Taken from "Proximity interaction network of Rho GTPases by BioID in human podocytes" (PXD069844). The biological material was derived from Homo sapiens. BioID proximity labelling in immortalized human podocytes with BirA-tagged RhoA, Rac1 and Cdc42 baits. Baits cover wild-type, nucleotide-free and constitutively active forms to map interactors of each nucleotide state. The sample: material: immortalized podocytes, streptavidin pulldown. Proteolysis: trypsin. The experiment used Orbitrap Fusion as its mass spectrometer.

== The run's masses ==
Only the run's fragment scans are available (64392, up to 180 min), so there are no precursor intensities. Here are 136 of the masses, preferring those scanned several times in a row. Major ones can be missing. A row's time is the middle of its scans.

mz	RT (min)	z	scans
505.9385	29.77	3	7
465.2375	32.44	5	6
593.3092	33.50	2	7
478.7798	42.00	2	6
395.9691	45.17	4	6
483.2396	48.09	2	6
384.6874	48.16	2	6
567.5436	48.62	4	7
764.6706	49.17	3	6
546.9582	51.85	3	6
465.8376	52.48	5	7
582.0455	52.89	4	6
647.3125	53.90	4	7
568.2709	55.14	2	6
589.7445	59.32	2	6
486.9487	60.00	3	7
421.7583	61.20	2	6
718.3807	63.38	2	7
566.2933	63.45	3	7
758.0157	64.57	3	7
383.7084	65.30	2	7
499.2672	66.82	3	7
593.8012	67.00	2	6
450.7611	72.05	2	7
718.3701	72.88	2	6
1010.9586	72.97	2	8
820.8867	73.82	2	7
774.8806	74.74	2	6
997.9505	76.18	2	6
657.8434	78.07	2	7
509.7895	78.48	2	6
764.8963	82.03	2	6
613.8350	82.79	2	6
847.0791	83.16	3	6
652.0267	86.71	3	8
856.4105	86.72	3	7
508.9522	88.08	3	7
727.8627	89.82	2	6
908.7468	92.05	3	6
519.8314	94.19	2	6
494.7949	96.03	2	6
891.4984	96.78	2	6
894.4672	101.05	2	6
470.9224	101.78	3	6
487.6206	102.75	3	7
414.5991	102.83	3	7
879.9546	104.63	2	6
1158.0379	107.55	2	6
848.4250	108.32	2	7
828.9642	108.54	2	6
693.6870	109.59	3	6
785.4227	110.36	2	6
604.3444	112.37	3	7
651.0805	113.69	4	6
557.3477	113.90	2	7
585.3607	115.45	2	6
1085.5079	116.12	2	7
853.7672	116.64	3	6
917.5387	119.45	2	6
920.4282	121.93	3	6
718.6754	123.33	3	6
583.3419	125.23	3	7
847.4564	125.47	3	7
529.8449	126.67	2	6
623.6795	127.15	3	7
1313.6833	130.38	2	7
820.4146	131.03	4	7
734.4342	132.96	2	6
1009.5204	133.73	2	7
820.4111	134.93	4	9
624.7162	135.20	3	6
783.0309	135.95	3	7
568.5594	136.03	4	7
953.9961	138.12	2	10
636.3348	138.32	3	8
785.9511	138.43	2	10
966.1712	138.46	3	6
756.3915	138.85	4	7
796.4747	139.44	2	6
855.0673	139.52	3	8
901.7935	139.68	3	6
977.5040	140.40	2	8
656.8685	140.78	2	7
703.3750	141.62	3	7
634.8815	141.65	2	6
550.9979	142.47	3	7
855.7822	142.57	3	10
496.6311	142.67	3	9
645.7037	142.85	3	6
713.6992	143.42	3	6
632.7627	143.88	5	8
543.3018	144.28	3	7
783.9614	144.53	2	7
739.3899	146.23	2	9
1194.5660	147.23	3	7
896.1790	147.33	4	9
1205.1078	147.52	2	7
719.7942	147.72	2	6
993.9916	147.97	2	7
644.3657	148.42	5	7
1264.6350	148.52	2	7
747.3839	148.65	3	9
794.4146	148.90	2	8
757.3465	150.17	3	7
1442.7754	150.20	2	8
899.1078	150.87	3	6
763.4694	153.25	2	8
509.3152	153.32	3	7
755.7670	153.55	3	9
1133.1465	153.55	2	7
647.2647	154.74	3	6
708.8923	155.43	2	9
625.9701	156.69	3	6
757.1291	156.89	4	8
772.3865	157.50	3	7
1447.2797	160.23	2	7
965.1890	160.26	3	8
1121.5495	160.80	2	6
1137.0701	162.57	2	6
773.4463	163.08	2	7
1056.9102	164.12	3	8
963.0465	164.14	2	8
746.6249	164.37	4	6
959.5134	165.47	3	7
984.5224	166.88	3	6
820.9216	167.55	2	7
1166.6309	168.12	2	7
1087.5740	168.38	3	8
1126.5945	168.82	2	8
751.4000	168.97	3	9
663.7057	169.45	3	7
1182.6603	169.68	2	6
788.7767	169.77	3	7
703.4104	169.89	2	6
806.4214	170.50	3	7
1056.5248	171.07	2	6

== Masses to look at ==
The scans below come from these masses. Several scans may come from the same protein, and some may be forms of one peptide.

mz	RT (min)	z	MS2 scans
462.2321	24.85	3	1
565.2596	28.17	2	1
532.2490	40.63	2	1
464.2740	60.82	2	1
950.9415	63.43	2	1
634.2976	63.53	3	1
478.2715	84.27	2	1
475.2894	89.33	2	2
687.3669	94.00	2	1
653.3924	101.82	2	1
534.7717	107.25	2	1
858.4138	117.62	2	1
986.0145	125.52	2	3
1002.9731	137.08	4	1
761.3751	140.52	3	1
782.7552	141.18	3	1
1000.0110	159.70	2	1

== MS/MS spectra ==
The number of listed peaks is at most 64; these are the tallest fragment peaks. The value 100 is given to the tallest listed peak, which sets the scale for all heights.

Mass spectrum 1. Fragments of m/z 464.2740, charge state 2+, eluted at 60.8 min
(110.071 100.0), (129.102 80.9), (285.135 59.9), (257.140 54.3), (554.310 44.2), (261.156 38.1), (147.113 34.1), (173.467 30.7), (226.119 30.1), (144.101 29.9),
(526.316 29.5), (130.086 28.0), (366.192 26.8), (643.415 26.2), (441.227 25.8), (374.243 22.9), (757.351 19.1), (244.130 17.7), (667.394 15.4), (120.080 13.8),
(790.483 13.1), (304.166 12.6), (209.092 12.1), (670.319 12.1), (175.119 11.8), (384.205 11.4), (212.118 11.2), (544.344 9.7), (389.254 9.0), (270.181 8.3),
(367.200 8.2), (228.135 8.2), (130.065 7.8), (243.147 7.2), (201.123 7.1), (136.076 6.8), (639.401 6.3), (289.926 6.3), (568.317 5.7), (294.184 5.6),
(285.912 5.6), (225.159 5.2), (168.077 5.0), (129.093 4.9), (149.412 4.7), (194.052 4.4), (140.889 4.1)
Peptide candidates:
  HFVGILNK	99%
From: DNA-directed RNA polymerase I subunit RPA49 (POLR1E, Q9GZS1)
Fragment assignments:
(110.071 100.0) <Imm-H>, (129.102 80.9) <y1-H2O+>, (285.135 59.9) <b2+>, (257.140 54.3) <a2+>, (554.310 44.2) <b5+>, (261.156 38.1) <y2+>, (147.113 34.1) <y1+>, (173.467 30.7) <?>, (226.119 30.1) <?>, (144.101 29.9) <?>,
(526.316 29.5) <a5+>, (130.086 28.0) <y1-NH3+>, (366.192 26.8) <b3-H2O+>, (643.415 26.2) <y6+>, (441.227 25.8) <b4+>, (374.243 22.9) <y3+>, (757.351 19.1) <?>, (244.130 17.7) <y2-NH3+>, (667.394 15.4) <b6+>, (120.080 13.8) <Imm-F>,
(790.483 13.1) <y7+>, (304.166 12.6) <internal FVG>, (209.092 12.1) <?>, (670.319 12.1) <?>, (175.119 11.8) <?>, (384.205 11.4) <b3+>, (212.118 11.2) <?>, (544.344 9.7) <y5+>, (389.254 9.0) <?>, (270.181 8.3) <internal VGI>,
(367.200 8.2) <?>, (228.135 8.2) <internal LN>, (130.065 7.8) <?>, (243.147 7.2) <y2-H2O+>, (201.123 7.1) <?>, (136.076 6.8) <?>, (639.401 6.3) <a6+>, (289.926 6.3) <?>, (568.317 5.7) <?>, (294.184 5.6) <?>,
(285.912 5.6) <?>, (225.159 5.2) <?>, (168.077 5.0) <?>, (129.093 4.9) <?>, (149.412 4.7) <?>, (194.052 4.4) <?>, (140.889 4.1) <?>

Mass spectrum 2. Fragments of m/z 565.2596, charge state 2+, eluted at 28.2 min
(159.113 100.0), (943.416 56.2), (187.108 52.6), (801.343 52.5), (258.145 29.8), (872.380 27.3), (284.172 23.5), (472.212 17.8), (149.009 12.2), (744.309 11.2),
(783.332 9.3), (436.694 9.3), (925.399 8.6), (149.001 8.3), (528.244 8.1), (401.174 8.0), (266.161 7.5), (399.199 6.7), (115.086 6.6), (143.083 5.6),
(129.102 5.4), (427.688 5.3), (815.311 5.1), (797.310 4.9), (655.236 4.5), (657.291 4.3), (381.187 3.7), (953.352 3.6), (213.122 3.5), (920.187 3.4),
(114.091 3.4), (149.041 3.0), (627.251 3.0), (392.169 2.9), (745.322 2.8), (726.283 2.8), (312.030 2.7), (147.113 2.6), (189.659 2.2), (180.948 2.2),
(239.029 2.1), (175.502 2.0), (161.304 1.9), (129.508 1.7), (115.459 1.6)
Peptide candidates:
  SVAAGSEEDHK	99%
From: DNA-directed RNA polymerase I subunit RPA49 (POLR1E, Q9GZS1)
Fragment assignments:
(159.113 100.0) <a2+>, (943.416 56.2) <y9+>, (187.108 52.6) <b2+>, (801.343 52.5) <y7+>, (258.145 29.8) <b3+>, (872.380 27.3) <y8+>, (284.172 23.5) <y2+>, (472.212 17.8) <y9++>, (149.009 12.2) <?>, (744.309 11.2) <y6+>,
(783.332 9.3) <y7-H2O+>, (436.694 9.3) <y8++>, (925.399 8.6) <y9-H2O+>, (149.001 8.3) <?>, (528.244 8.1) <y4+>, (401.174 8.0) <y7++>, (266.161 7.5) <y2-H2O+>, (399.199 6.7) <y3+>, (115.086 6.6) <internal AA-CO>, (143.083 5.6) <internal AA>,
(129.102 5.4) <y1-H2O+>, (427.688 5.3) <y8-H2O++>, (815.311 5.1) <?>, (797.310 4.9) <?>, (655.236 4.5) <?>, (657.291 4.3) <y5+>, (381.187 3.7) <y3-H2O+>, (953.352 3.6) <?>, (213.122 3.5) <?>, (920.187 3.4) <?>,
(114.091 3.4) <?>, (149.041 3.0) <?>, (627.251 3.0) <?>, (392.169 2.9) <y7-H2O++>, (745.322 2.8) <?>, (726.283 2.8) <?>, (312.030 2.7) <?>, (147.113 2.6) <y1+>, (189.659 2.2) <?>, (180.948 2.2) <?>,
(239.029 2.1) <?>, (175.502 2.0) <?>, (161.304 1.9) <?>, (129.508 1.7) <?>, (115.459 1.6) <?>

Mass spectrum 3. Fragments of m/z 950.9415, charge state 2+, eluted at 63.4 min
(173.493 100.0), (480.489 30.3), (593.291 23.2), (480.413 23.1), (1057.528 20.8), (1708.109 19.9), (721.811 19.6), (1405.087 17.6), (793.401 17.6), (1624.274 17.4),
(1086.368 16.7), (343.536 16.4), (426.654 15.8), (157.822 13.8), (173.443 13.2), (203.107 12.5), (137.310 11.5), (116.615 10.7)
Peptide candidates:
  ITNEQEETYSLSQSSGK	60%
From: Shugoshin 2 (SGO2, Q562F6), if the peptide is right
Fragment assignments:
(173.493 100.0) <?>, (480.489 30.3) <?>, (593.291 23.2) <y6+>, (480.413 23.1) <?>, (1057.528 20.8) <y10+>, (1708.109 19.9) <?>, (721.811 19.6) <?>, (1405.087 17.6) <?>, (793.401 17.6) <y8+>, (1624.274 17.4) <?>,
(1086.368 16.7) <?>, (343.536 16.4) <?>, (426.654 15.8) <?>, (157.822 13.8) <?>, (173.443 13.2) <?>, (203.107 12.5) <?>, (137.310 11.5) <?>, (116.615 10.7) <?>

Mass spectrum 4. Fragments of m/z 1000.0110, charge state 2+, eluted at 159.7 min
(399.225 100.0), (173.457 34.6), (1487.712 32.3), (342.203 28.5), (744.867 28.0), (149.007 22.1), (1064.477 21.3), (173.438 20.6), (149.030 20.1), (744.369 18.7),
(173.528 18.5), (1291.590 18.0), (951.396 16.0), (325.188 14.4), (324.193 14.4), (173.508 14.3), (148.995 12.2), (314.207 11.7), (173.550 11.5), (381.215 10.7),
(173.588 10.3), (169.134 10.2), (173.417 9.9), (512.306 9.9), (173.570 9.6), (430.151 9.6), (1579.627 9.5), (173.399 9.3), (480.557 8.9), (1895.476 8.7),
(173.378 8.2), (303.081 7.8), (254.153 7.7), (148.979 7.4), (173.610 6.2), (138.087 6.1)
Peptide candidates:
  (+27.99)-ISLGLPVGAVINC(+58.01)ADNTGAK	35%
From: Large ribosomal subunit protein uL14 (RPL23, P62829), if the peptide is right
Fragment assignments:
(399.225 100.0) <b4+>, (173.457 34.6) <?>, (1487.712 32.3) <y15+>, (342.203 28.5) <b3+>, (744.867 28.0) <y15++ 13C>, (149.007 22.1) <?>, (1064.477 21.3) <y10+>, (173.438 20.6) <?>, (149.030 20.1) <?>, (744.369 18.7) <y15++>,
(173.528 18.5) <?>, (1291.590 18.0) <y13+>, (951.396 16.0) <y9+>, (325.188 14.4) <internal PVGA>, (324.193 14.4) <b3-H2O+>, (173.508 14.3) <?>, (148.995 12.2) <?>, (314.207 11.7) <a3+>, (173.550 11.5) <?>, (381.215 10.7) <b4-H2O+>,
(173.588 10.3) <?>, (169.134 10.2) <?>, (173.417 9.9) <?>, (512.306 9.9) <b5+>, (173.570 9.6) <?>, (430.151 9.6) <?>, (1579.627 9.5) <?>, (173.399 9.3) <?>, (480.557 8.9) <?>, (1895.476 8.7) <?>,
(173.378 8.2) <?>, (303.081 7.8) <?>, (254.153 7.7) <internal PVG>, (148.979 7.4) <?>, (173.610 6.2) <?>, (138.087 6.1) <?>

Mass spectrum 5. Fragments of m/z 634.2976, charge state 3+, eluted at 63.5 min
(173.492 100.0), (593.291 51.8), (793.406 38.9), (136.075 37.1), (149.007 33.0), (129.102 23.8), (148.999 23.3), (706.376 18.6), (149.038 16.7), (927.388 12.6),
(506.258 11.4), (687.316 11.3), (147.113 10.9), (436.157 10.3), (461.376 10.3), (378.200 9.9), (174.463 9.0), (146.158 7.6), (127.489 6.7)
Peptide candidates:
  ITNEQEETYSLSQSSGK	90%
From: Shugoshin 2 (SGO2, Q562F6)
Fragment assignments:
(173.492 100.0) <?>, (593.291 51.8) <y6+>, (793.406 38.9) <y8+>, (136.075 37.1) <Imm-Y>, (149.007 33.0) <?>, (129.102 23.8) <y1-H2O+>, (148.999 23.3) <?>, (706.376 18.6) <y7+>, (149.038 16.7) <?>, (927.388 12.6) <?>,
(506.258 11.4) <y5+>, (687.316 11.3) <?>, (147.113 10.9) <y1+>, (436.157 10.3) <?>, (461.376 10.3) <?>, (378.200 9.9) <y4+>, (174.463 9.0) <?>, (146.158 7.6) <?>, (127.489 6.7) <?>

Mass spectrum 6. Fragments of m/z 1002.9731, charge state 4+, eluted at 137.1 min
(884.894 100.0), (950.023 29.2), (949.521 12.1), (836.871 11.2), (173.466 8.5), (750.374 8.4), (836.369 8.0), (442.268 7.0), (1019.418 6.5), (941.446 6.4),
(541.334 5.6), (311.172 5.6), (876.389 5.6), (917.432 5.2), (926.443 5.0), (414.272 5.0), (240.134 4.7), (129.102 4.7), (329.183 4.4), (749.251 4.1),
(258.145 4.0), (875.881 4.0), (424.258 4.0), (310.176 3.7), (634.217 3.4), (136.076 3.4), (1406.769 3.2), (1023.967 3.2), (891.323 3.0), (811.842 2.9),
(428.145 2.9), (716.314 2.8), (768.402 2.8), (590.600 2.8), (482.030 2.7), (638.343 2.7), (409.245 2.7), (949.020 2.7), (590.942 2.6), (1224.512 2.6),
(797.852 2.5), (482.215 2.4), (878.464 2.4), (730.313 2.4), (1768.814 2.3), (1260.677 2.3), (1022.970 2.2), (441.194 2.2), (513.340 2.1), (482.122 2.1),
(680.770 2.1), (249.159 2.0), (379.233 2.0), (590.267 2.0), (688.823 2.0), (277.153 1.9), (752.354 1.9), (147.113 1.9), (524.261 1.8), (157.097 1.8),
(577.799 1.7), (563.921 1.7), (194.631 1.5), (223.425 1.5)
Peptide candidates:
  GVTALVSDAIHNDLQDDSLYLPPC(+58.01)YDDAAKPEDVYK	90%
From: DNA-directed RNA polymerase I subunit RPA49 (POLR1E, Q9GZS1)
Fragment assignments:
(884.894 100.0) <y15++>, (950.023 29.2) <?>, (949.521 12.1) <?>, (836.871 11.2) <y14++ 13C>, (173.466 8.5) <?>, (750.374 8.4) <y6+>, (836.369 8.0) <y14++>, (442.268 7.0) <b5+>, (1019.418 6.5) <?>, (941.446 6.4) <y16++>,
(541.334 5.6) <b6+>, (311.172 5.6) <b4-H2O+>, (876.389 5.6) <y15-NH3++>, (917.432 5.2) <b18-H2O++>, (926.443 5.0) <b18++>, (414.272 5.0) <a5+>, (240.134 4.7) <b3-H2O+>, (129.102 4.7) <a2+>, (329.183 4.4) <b4+>, (749.251 4.1) <internal PPC(+58.01)YDD>,
(258.145 4.0) <b3+>, (875.881 4.0) <y15-H2O++>, (424.258 4.0) <b5-H2O+>, (310.176 3.7) <y2+>, (634.217 3.4) <internal PPC(+58.01)YD>, (136.076 3.4) <Imm-Y>, (1406.769 3.2) <?>, (1023.967 3.2) <?>, (891.323 3.0) <?>, (811.842 2.9) <?>,
(428.145 2.9) <?>, (716.314 2.8) <?>, (768.402 2.8) <?>, (590.600 2.8) <y15+++ 13C>, (482.030 2.7) <?>, (638.343 2.7) <?>, (409.245 2.7) <y3+>, (949.020 2.7) <?>, (590.942 2.6) <?>, (1224.512 2.6) <?>,
(797.852 2.5) <?>, (482.215 2.4) <?>, (878.464 2.4) <y7+>, (730.313 2.4) <?>, (1768.814 2.3) <?>, (1260.677 2.3) <?>, (1022.970 2.2) <y17++>, (441.194 2.2) <?>, (513.340 2.1) <a6+>, (482.122 2.1) <?>,
(680.770 2.1) <?>, (249.159 2.0) <?>, (379.233 2.0) <?>, (590.267 2.0) <y15+++>, (688.823 2.0) <?>, (277.153 1.9) <?>, (752.354 1.9) <?>, (147.113 1.9) <y1+>, (524.261 1.8) <?>, (157.097 1.8) <b2+>,
(577.799 1.7) <?>, (563.921 1.7) <?>, (194.631 1.5) <?>, (223.425 1.5) <?>

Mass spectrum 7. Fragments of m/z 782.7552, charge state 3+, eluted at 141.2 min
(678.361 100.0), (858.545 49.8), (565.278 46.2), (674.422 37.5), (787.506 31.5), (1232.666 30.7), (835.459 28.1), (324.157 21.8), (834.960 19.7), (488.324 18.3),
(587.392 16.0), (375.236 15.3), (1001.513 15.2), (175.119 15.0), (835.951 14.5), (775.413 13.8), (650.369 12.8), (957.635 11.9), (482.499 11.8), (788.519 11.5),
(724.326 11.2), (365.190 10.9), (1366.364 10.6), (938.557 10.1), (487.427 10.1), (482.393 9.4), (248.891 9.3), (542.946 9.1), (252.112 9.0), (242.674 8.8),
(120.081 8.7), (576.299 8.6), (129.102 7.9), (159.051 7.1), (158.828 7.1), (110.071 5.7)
Peptide candidates:
  NHLEALPPEIGGC(+58.01)VALSVLSLR	99%
From: Protein scribble homolog (SCRIB, Q14160)
Fragment assignments:
(678.361 100.0) <b6+>, (858.545 49.8) <y8+>, (565.278 46.2) <b5+>, (674.422 37.5) <y6+>, (787.506 31.5) <y7+>, (1232.666 30.7) <y12+>, (835.459 28.1) <y16++ 13C>, (324.157 21.8) <internal PPE>, (834.960 19.7) <y16++>, (488.324 18.3) <y4+>,
(587.392 16.0) <y5+>, (375.236 15.3) <y3+>, (1001.513 15.2) <b9+>, (175.119 15.0) <y1+>, (835.951 14.5) <?>, (775.413 13.8) <b7+>, (650.369 12.8) <a6+>, (957.635 11.9) <?>, (482.499 11.8) <?>, (788.519 11.5) <?>,
(724.326 11.2) <?>, (365.190 10.9) <b3+>, (1366.364 10.6) <?>, (938.557 10.1) <?>, (487.427 10.1) <?>, (482.393 9.4) <?>, (248.891 9.3) <?>, (542.946 9.1) <?>, (252.112 9.0) <b2+>, (242.674 8.8) <?>,
(120.081 8.7) <?>, (576.299 8.6) <?>, (129.102 7.9) <?>, (159.051 7.1) <?>, (158.828 7.1) <?>, (110.071 5.7) <Imm-H>

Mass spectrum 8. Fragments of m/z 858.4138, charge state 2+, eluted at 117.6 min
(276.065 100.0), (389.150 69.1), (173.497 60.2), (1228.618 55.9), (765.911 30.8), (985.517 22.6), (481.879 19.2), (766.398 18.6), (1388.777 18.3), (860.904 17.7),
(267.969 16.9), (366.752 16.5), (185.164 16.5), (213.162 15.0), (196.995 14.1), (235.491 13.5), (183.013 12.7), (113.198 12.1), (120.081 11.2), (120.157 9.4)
Peptide candidates:
  C(+58.01)NLVPTDEITVYYK	60%
From: Isoleucine--tRNA ligase, cytoplasmic (IARS1, P41252), if the peptide is right
Fragment assignments:
(276.065 100.0) <b2+>, (389.150 69.1) <b3+>, (173.497 60.2) <?>, (1228.618 55.9) <y10+>, (765.911 30.8) <?>, (985.517 22.6) <?>, (481.879 19.2) <?>, (766.398 18.6) <?>, (1388.777 18.3) <?>, (860.904 17.7) <?>,
(267.969 16.9) <?>, (366.752 16.5) <?>, (185.164 16.5) <internal LV-CO>, (213.162 15.0) <internal LV>, (196.995 14.1) <?>, (235.491 13.5) <?>, (183.013 12.7) <?>, (113.198 12.1) <?>, (120.081 11.2) <?>, (120.157 9.4) <?>

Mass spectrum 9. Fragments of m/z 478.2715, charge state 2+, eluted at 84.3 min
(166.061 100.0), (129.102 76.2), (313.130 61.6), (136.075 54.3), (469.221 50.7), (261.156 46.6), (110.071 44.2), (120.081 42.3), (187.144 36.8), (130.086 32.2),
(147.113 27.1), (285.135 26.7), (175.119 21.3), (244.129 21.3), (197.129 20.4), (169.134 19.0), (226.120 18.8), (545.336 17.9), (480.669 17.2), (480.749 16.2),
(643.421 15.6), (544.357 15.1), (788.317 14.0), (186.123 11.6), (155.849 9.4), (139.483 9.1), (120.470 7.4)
Against scan 1, the neutral mass is about 28.00 Da heavier. The peaks in common include that scan's y1+, y2+ and y6+. Moved by the same mass: scan 1's b2+ to 313.130, b4+ to 469.221.
Peptide candidates:
  (+27.99)-HFVGILNK	90%
From: DNA-directed RNA polymerase I subunit RPA49 (POLR1E, Q9GZS1)
Fragment assignments:
(166.061 100.0) <b1+>, (129.102 76.2) <y1-H2O+>, (313.130 61.6) <b2+>, (136.075 54.3) <?>, (469.221 50.7) <b4+>, (261.156 46.6) <y2+>, (110.071 44.2) <Imm-H>, (120.081 42.3) <Imm-F>, (187.144 36.8) <?>, (130.086 32.2) <y1-NH3+>,
(147.113 27.1) <y1+>, (285.135 26.7) <a2+>, (175.119 21.3) <?>, (244.129 21.3) <y2-NH3+>, (197.129 20.4) <?>, (169.134 19.0) <?>, (226.120 18.8) <?>, (545.336 17.9) <?>, (480.669 17.2) <?>, (480.749 16.2) <?>,
(643.421 15.6) <y6+>, (544.357 15.1) <?>, (788.317 14.0) <?>, (186.123 11.6) <?>, (155.849 9.4) <?>, (139.483 9.1) <?>, (120.470 7.4) <?>

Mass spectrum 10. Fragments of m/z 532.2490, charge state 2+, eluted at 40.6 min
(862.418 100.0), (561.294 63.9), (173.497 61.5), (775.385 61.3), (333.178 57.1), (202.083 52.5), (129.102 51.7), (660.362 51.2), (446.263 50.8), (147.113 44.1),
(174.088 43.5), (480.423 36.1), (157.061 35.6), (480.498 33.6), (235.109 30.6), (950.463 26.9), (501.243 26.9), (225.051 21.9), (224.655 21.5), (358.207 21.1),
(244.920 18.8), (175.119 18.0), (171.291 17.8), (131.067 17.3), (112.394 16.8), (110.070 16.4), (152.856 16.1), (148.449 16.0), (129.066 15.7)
Peptide candidates:
  NSSDVDIGEK	99%
From: Shugoshin 2 (SGO2, Q562F6)
Fragment assignments:
(862.418 100.0) <y8+>, (561.294 63.9) <y5+>, (173.497 61.5) <?>, (775.385 61.3) <y7+>, (333.178 57.1) <y3+>, (202.083 52.5) <b2+>, (129.102 51.7) <y1-H2O+>, (660.362 51.2) <y6+>, (446.263 50.8) <y4+>, (147.113 44.1) <y1+>,
(174.088 43.5) <a2+>, (480.423 36.1) <?>, (157.061 35.6) <?>, (480.498 33.6) <?>, (235.109 30.6) <?>, (950.463 26.9) <?>, (501.243 26.9) <?>, (225.051 21.9) <?>, (224.655 21.5) <?>, (358.207 21.1) <?>,
(244.920 18.8) <?>, (175.119 18.0) <?>, (171.291 17.8) <?>, (131.067 17.3) <?>, (112.394 16.8) <?>, (110.070 16.4) <?>, (152.856 16.1) <?>, (148.449 16.0) <?>, (129.066 15.7) <?>

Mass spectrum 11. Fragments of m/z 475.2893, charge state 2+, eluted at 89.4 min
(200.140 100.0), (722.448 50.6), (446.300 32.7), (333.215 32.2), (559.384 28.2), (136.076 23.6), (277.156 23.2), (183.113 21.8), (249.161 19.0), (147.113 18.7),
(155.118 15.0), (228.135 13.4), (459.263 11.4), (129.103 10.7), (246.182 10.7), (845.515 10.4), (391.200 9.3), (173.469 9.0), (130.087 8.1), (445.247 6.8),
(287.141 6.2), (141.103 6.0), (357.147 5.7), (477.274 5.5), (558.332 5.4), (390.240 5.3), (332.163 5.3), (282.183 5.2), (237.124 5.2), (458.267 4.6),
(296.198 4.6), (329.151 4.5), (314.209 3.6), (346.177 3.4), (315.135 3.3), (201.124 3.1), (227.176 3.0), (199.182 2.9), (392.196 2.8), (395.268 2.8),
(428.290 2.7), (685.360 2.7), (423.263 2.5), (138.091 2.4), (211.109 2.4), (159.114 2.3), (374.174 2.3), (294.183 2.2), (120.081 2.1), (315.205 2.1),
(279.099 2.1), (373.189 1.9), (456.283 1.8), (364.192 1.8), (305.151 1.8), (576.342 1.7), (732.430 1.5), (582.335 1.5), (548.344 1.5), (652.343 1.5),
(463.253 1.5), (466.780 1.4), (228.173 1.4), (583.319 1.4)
Peptide candidates:
  NLYIISVK	99%
From: Large ribosomal subunit protein uL14 (RPL23, P62829)
Fragment assignments:
(200.140 100.0) <a2+>, (722.448 50.6) <y6+>, (446.300 32.7) <y4+>, (333.215 32.2) <y3+>, (559.384 28.2) <y5+>, (136.076 23.6) <Imm-Y>, (277.156 23.2) <internal LY>, (183.113 21.8) <internal IS-H2O>, (249.161 19.0) <internal LY-CO>, (147.113 18.7) <y1+>,
(155.118 15.0) <?>, (228.135 13.4) <b2+>, (459.263 11.4) <?>, (129.103 10.7) <y1-H2O+>, (246.182 10.7) <y2+>, (845.515 10.4) <?>, (391.200 9.3) <b3+>, (173.469 9.0) <?>, (130.087 8.1) <y1-NH3+>, (445.247 6.8) <?>,
(287.141 6.2) <?>, (141.103 6.0) <?>, (357.147 5.7) <?>, (477.274 5.5) <internal YIIS>, (558.332 5.4) <?>, (390.240 5.3) <internal LYI>, (332.163 5.3) <?>, (282.183 5.2) <?>, (237.124 5.2) <?>, (458.267 4.6) <?>,
(296.198 4.6) <internal IIS-H2O>, (329.151 4.5) <?>, (314.209 3.6) <internal IIS>, (346.177 3.4) <?>, (315.135 3.3) <?>, (201.124 3.1) <internal IS>, (227.176 3.0) <internal II>, (199.182 2.9) <internal II-CO>, (392.196 2.8) <?>, (395.268 2.8) <?>,
(428.290 2.7) <y4-H2O+>, (685.360 2.7) <?>, (423.263 2.5) <?>, (138.091 2.4) <?>, (211.109 2.4) <b2-NH3+>, (159.114 2.3) <?>, (374.174 2.3) <b3-NH3+>, (294.183 2.2) <?>, (120.081 2.1) <?>, (315.205 2.1) <y3-H2O+>,
(279.099 2.1) <?>, (373.189 1.9) <b3-H2O+>, (456.283 1.8) <?>, (364.192 1.8) <?>, (305.151 1.8) <?>, (576.342 1.7) <?>, (732.430 1.5) <?>, (582.335 1.5) <?>, (548.344 1.5) <?>, (652.343 1.5) <?>,
(463.253 1.5) <?>, (466.780 1.4) <precursor-NH3++>, (228.173 1.4) <y2-H2O+>, (583.319 1.4) <?>

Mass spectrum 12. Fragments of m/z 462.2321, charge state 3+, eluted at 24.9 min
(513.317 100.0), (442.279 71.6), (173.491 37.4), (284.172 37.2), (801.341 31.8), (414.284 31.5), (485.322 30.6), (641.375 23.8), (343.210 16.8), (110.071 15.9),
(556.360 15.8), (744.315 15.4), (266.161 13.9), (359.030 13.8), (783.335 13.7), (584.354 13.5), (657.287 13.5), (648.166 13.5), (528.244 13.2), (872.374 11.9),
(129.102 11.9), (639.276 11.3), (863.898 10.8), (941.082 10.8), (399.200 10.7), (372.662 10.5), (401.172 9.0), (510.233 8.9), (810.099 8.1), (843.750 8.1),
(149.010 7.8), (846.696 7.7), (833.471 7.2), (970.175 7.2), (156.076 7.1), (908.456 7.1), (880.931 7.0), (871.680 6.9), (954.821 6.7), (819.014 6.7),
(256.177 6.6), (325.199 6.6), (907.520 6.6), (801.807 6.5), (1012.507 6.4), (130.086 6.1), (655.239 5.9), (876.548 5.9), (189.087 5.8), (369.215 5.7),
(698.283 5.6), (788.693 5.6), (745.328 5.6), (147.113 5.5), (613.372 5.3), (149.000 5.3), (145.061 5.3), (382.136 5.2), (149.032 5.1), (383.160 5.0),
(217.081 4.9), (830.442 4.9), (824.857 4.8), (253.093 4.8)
Compared with scan 2, this peptide measures about 255.17 Da heavier. Recurring here: that scan's y2+, y3+, y4+, y5+, y6+, y7+, y7++ and y8+. Moved by the same mass: scan 2's b2+ to 442.279 (b4+ here), b3+ to 513.317 (b5+ here).
Peptide candidates:
  RVSVAAGSEEDHK	99%
From: DNA-directed RNA polymerase I subunit RPA49 (POLR1E, Q9GZS1)
Fragment assignments:
(513.317 100.0) <b5+>, (442.279 71.6) <b4+>, (173.491 37.4) <?>, (284.172 37.2) <y2+>, (801.341 31.8) <y7+>, (414.284 31.5) <a4+>, (485.322 30.6) <a5+>, (641.375 23.8) <b7+>, (343.210 16.8) <b3+>, (110.071 15.9) <Imm-H>,
(556.360 15.8) <a6+>, (744.315 15.4) <y6+>, (266.161 13.9) <y2-H2O+>, (359.030 13.8) <?>, (783.335 13.7) <y7-H2O+>, (584.354 13.5) <b6+>, (657.287 13.5) <y5+>, (648.166 13.5) <?>, (528.244 13.2) <y4+>, (872.374 11.9) <y8+>,
(129.102 11.9) <y1-H2O+>, (639.276 11.3) <y5-H2O+>, (863.898 10.8) <?>, (941.082 10.8) <?>, (399.200 10.7) <y3+>, (372.662 10.5) <y6++>, (401.172 9.0) <y7++>, (510.233 8.9) <y4-H2O+>, (810.099 8.1) <?>, (843.750 8.1) <?>,
(149.010 7.8) <?>, (846.696 7.7) <?>, (833.471 7.2) <?>, (970.175 7.2) <?>, (156.076 7.1) <?>, (908.456 7.1) <?>, (880.931 7.0) <?>, (871.680 6.9) <?>, (954.821 6.7) <?>, (819.014 6.7) <?>,
(256.177 6.6) <b2+>, (325.199 6.6) <b3-H2O+>, (907.520 6.6) <?>, (801.807 6.5) <?>, (1012.507 6.4) <?>, (130.086 6.1) <y1-NH3+>, (655.239 5.9) <?>, (876.548 5.9) <?>, (189.087 5.8) <internal SE-CO>, (369.215 5.7) <?>,
(698.283 5.6) <?>, (788.693 5.6) <?>, (745.328 5.6) <?>, (147.113 5.5) <y1+>, (613.372 5.3) <?>, (149.000 5.3) <?>, (145.061 5.3) <internal GS>, (382.136 5.2) <internal EDH>, (149.032 5.1) <?>, (383.160 5.0) <?>,
(217.081 4.9) <internal SE>, (830.442 4.9) <?>, (824.857 4.8) <?>, (253.093 4.8) <internal DH>

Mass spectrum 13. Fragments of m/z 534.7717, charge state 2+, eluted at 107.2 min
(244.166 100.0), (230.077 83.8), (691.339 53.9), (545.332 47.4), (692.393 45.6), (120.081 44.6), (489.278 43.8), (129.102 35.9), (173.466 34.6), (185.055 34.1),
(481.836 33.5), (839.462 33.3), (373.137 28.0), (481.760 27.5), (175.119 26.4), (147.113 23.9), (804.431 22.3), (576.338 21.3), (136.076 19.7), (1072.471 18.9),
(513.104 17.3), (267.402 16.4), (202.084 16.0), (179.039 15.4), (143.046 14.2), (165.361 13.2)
Peptide candidates:
  DNFFSLTPK	99%
From: Shugoshin 2 (SGO2, Q562F6)
Fragment assignments:
(244.166 100.0) <y2+>, (230.077 83.8) <b2+>, (691.339 53.9) <?>, (545.332 47.4) <y5+>, (692.393 45.6) <y6+>, (120.081 44.6) <Imm-F>, (489.278 43.8) <?>, (129.102 35.9) <y1-H2O+>, (173.466 34.6) <?>, (185.055 34.1) <?>,
(481.836 33.5) <?>, (839.462 33.3) <y7+>, (373.137 28.0) <?>, (481.760 27.5) <?>, (175.119 26.4) <?>, (147.113 23.9) <y1+>, (804.431 22.3) <?>, (576.338 21.3) <?>, (136.076 19.7) <?>, (1072.471 18.9) <?>,
(513.104 17.3) <?>, (267.402 16.4) <?>, (202.084 16.0) <a2+>, (179.039 15.4) <?>, (143.046 14.2) <?>, (165.361 13.2) <?>

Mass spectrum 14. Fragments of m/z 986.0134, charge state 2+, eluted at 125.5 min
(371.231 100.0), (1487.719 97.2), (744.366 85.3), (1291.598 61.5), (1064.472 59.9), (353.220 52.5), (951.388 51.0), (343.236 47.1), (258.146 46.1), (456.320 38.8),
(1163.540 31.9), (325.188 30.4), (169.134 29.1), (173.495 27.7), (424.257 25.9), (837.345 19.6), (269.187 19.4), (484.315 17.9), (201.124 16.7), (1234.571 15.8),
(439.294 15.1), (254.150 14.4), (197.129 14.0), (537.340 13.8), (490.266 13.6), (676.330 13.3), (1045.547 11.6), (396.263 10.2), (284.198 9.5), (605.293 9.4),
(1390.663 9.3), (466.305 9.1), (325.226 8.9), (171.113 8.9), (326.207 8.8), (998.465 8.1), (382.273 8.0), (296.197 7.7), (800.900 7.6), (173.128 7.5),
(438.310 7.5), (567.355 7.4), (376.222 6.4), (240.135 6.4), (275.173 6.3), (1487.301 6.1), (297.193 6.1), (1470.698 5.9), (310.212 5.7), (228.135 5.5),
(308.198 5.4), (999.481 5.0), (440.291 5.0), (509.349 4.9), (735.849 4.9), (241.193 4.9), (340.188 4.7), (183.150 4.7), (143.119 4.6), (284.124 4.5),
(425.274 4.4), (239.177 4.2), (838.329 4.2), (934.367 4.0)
Peptide candidates:
  ISLGLPVGAVINC(+58.01)ADNTGAK	98%
From: Large ribosomal subunit protein uL14 (RPL23, P62829)
Fragment assignments:
(371.231 100.0) <b4+>, (1487.719 97.2) <y15+>, (744.366 85.3) <y15++>, (1291.598 61.5) <y13+>, (1064.472 59.9) <y10+>, (353.220 52.5) <b4-H2O+>, (951.388 51.0) <y9+>, (343.236 47.1) <a4+>, (258.146 46.1) <y3-NH3+>, (456.320 38.8) <a5+>,
(1163.540 31.9) <y11+>, (325.188 30.4) <internal PVGA>, (169.134 29.1) <internal PV-CO>, (173.495 27.7) <?>, (424.257 25.9) <internal PVGAV>, (837.345 19.6) <y8+>, (269.187 19.4) <?>, (484.315 17.9) <b5+>, (201.124 16.7) <b2+>, (1234.571 15.8) <y12+>,
(439.294 15.1) <?>, (254.150 14.4) <internal PVG>, (197.129 14.0) <internal PV>, (537.340 13.8) <internal PVGAVI>, (490.266 13.6) <y5+>, (676.330 13.3) <y7+>, (1045.547 11.6) <?>, (396.263 10.2) <?>, (284.198 9.5) <internal LGL>, (605.293 9.4) <y6+>,
(1390.663 9.3) <y14+>, (466.305 9.1) <b5-H2O+>, (325.226 8.9) <?>, (171.113 8.9) <internal LG>, (326.207 8.8) <?>, (998.465 8.1) <?>, (382.273 8.0) <?>, (296.197 7.7) <b3-H2O+>, (800.900 7.6) <y16++>, (173.128 7.5) <a2+>,
(438.310 7.5) <?>, (567.355 7.4) <?>, (376.222 6.4) <y4+>, (240.135 6.4) <?>, (275.173 6.3) <y3+>, (1487.301 6.1) <?>, (297.193 6.1) <?>, (1470.698 5.9) <y15-NH3+>, (310.212 5.7) <internal LPV>, (228.135 5.5) <internal IN>,
(308.198 5.4) <?>, (999.481 5.0) <?>, (440.291 5.0) <?>, (509.349 4.9) <?>, (735.849 4.9) <y15-NH3++>, (241.193 4.9) <?>, (340.188 4.7) <?>, (183.150 4.7) <?>, (143.119 4.6) <internal LG-CO>, (284.124 4.5) <?>,
(425.274 4.4) <?>, (239.177 4.2) <?>, (838.329 4.2) <?>, (934.367 4.0) <y9-NH3+>

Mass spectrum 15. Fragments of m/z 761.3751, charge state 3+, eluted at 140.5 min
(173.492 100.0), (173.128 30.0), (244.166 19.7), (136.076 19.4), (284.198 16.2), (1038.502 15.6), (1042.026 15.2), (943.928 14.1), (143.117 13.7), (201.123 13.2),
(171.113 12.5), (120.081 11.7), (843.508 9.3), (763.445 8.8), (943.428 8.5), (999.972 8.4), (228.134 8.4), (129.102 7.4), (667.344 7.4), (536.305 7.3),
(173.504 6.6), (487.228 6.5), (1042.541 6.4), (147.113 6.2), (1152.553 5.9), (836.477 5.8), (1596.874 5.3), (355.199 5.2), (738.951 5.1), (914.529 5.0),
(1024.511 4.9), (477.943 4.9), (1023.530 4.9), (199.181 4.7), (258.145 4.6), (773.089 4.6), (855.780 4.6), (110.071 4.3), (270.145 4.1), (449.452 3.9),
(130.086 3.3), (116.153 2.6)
Peptide candidates:
  GLLLSC(+58.01)IEDKNPC(+58.01)IFFEPK	90%
From: 2-oxoisovalerate dehydrogenase subunit beta, mitochondrial (BCKDHB, P21953)
Fragment assignments:
(173.492 100.0) <?>, (173.128 30.0) <?>, (244.166 19.7) <y2+>, (136.076 19.4) <?>, (284.198 16.2) <b3+>, (1038.502 15.6) <y8+>, (1042.026 15.2) <?>, (943.928 14.1) <y15++ 13C>, (143.117 13.7) <a2+>, (201.123 13.2) <?>,
(171.113 12.5) <b2+>, (120.081 11.7) <Imm-F>, (843.508 9.3) <?>, (763.445 8.8) <?>, (943.428 8.5) <y15++>, (999.972 8.4) <y16++>, (228.134 8.4) <?>, (129.102 7.4) <y1-H2O+>, (667.344 7.4) <y5+>, (536.305 7.3) <?>,
(173.504 6.6) <?>, (487.228 6.5) <?>, (1042.541 6.4) <?>, (147.113 6.2) <y1+>, (1152.553 5.9) <y9+>, (836.477 5.8) <?>, (1596.874 5.3) <?>, (355.199 5.2) <y3-H2O+>, (738.951 5.1) <?>, (914.529 5.0) <?>,
(1024.511 4.9) <?>, (477.943 4.9) <?>, (1023.530 4.9) <?>, (199.181 4.7) <?>, (258.145 4.6) <?>, (773.089 4.6) <?>, (855.780 4.6) <?>, (110.071 4.3) <?>, (270.145 4.1) <?>, (449.452 3.9) <?>,
(130.086 3.3) <y1-NH3+>, (116.153 2.6) <?>

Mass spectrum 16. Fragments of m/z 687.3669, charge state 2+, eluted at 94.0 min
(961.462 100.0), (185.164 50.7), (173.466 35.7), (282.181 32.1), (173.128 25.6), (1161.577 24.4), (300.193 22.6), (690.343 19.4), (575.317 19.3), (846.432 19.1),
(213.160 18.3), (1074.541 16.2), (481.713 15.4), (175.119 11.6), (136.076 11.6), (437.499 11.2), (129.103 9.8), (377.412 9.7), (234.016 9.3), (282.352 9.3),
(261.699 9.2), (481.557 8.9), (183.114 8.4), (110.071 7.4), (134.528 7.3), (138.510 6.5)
Peptide candidates:
  VLSIN(+0.98)GVDVTEAR	99%
From: Protein scribble homolog (SCRIB, Q14160)
Fragment assignments:
(961.462 100.0) <y9+>, (185.164 50.7) <a2+>, (173.466 35.7) <?>, (282.181 32.1) <b3-H2O+>, (173.128 25.6) <?>, (1161.577 24.4) <y11+>, (300.193 22.6) <b3+>, (690.343 19.4) <y6+>, (575.317 19.3) <y5+>, (846.432 19.1) <y8+>,
(213.160 18.3) <b2+>, (1074.541 16.2) <y10+>, (481.713 15.4) <?>, (175.119 11.6) <y1+>, (136.076 11.6) <?>, (437.499 11.2) <?>, (129.103 9.8) <?>, (377.412 9.7) <?>, (234.016 9.3) <?>, (282.352 9.3) <?>,
(261.699 9.2) <?>, (481.557 8.9) <?>, (183.114 8.4) <?>, (110.071 7.4) <?>, (134.528 7.3) <?>, (138.510 6.5) <?>

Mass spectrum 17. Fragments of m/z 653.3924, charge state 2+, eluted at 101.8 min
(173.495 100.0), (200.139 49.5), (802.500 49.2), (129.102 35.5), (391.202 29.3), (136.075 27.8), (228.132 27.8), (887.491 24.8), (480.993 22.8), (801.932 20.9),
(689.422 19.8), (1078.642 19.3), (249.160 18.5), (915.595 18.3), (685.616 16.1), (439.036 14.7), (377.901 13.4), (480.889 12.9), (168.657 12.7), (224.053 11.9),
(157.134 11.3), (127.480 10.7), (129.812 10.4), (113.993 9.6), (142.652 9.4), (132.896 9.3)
Peptide candidates:
  NLYIISVK(+58.01)GIK	35%
From: Large ribosomal subunit protein uL14 (RPL23, P62829), if the peptide is right
Fragment assignments:
(173.495 100.0) <?>, (200.139 49.5) <a2+>, (802.500 49.2) <y7+>, (129.102 35.5) <y1-H2O+>, (391.202 29.3) <b3+>, (136.075 27.8) <Imm-Y>, (228.132 27.8) <b2+>, (887.491 24.8) <?>, (480.993 22.8) <?>, (801.932 20.9) <?>,
(689.422 19.8) <y6+>, (1078.642 19.3) <y9+>, (249.160 18.5) <?>, (915.595 18.3) <y8+>, (685.616 16.1) <?>, (439.036 14.7) <?>, (377.901 13.4) <?>, (480.889 12.9) <?>, (168.657 12.7) <?>, (224.053 11.9) <?>,
(157.134 11.3) <?>, (127.480 10.7) <?>, (129.812 10.4) <?>, (113.993 9.6) <?>, (142.652 9.4) <?>, (132.896 9.3) <?>

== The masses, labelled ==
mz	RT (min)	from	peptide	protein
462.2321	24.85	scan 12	RVSVAAGSEEDHK	POLR1E
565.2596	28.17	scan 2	SVAAGSEEDHK	POLR1E
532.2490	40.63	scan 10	NSSDVDIGEK	SGO2
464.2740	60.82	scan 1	HFVGILNK	POLR1E
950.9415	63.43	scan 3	ITNEQEETYSLSQSSGK (uncertain)	SGO2, if the peptide is right
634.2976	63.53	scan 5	ITNEQEETYSLSQSSGK	SGO2
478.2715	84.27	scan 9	(+27.99)-HFVGILNK	POLR1E
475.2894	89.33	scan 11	NLYIISVK	RPL23
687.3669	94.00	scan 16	VLSIN(+0.98)GVDVTEAR	SCRIB
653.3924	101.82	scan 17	NLYIISVK(+58.01)GIK (only a guess)	RPL23, if the peptide is right
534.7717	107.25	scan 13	DNFFSLTPK	SGO2
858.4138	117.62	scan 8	C(+58.01)NLVPTDEITVYYK (uncertain)	IARS1, if the peptide is right
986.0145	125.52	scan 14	ISLGLPVGAVINC(+58.01)ADNTGAK	RPL23
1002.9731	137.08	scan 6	GVTALVSDAIHNDLQDDSLYLPPC(+58.01)YDDAAKPEDVYK	POLR1E
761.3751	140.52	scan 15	GLLLSC(+58.01)IEDKNPC(+58.01)IFFEPK	BCKDHB
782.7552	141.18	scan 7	NHLEALPPEIGGC(+58.01)VALSVLSLR	SCRIB
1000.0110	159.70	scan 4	(+27.99)-ISLGLPVGAVINC(+58.01)ADNTGAK (only a guess)	RPL23, if the peptide is right

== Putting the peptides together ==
- Scans 1, 2, 6, 9 and 12: 4 peptides of DNA-directed RNA polymerase I subunit RPA49 (POLR1E, Q9GZS1). These scans cover residues 87-94, 180-215 and 383-395 of its 419 residues.
- Scans 5, 10 and 13: 3 peptides of Shugoshin 2 (SGO2, Q562F6). These scans cover residues 419-428, 496-512 and 839-847 of its 1265 residues. Scan 3 may belong here too.
- Scans 7 and 16: 2 peptides of Protein scribble homolog (SCRIB, Q14160). These scans cover residues 322-343 and 915-927 of its 1655 residues.
- Scans 11 and 14: 2 peptides of Large ribosomal subunit protein uL14 (RPL23, P62829). These scans cover residues 16-43 of its 140 residues. Scans 4 and 17 may belong here too.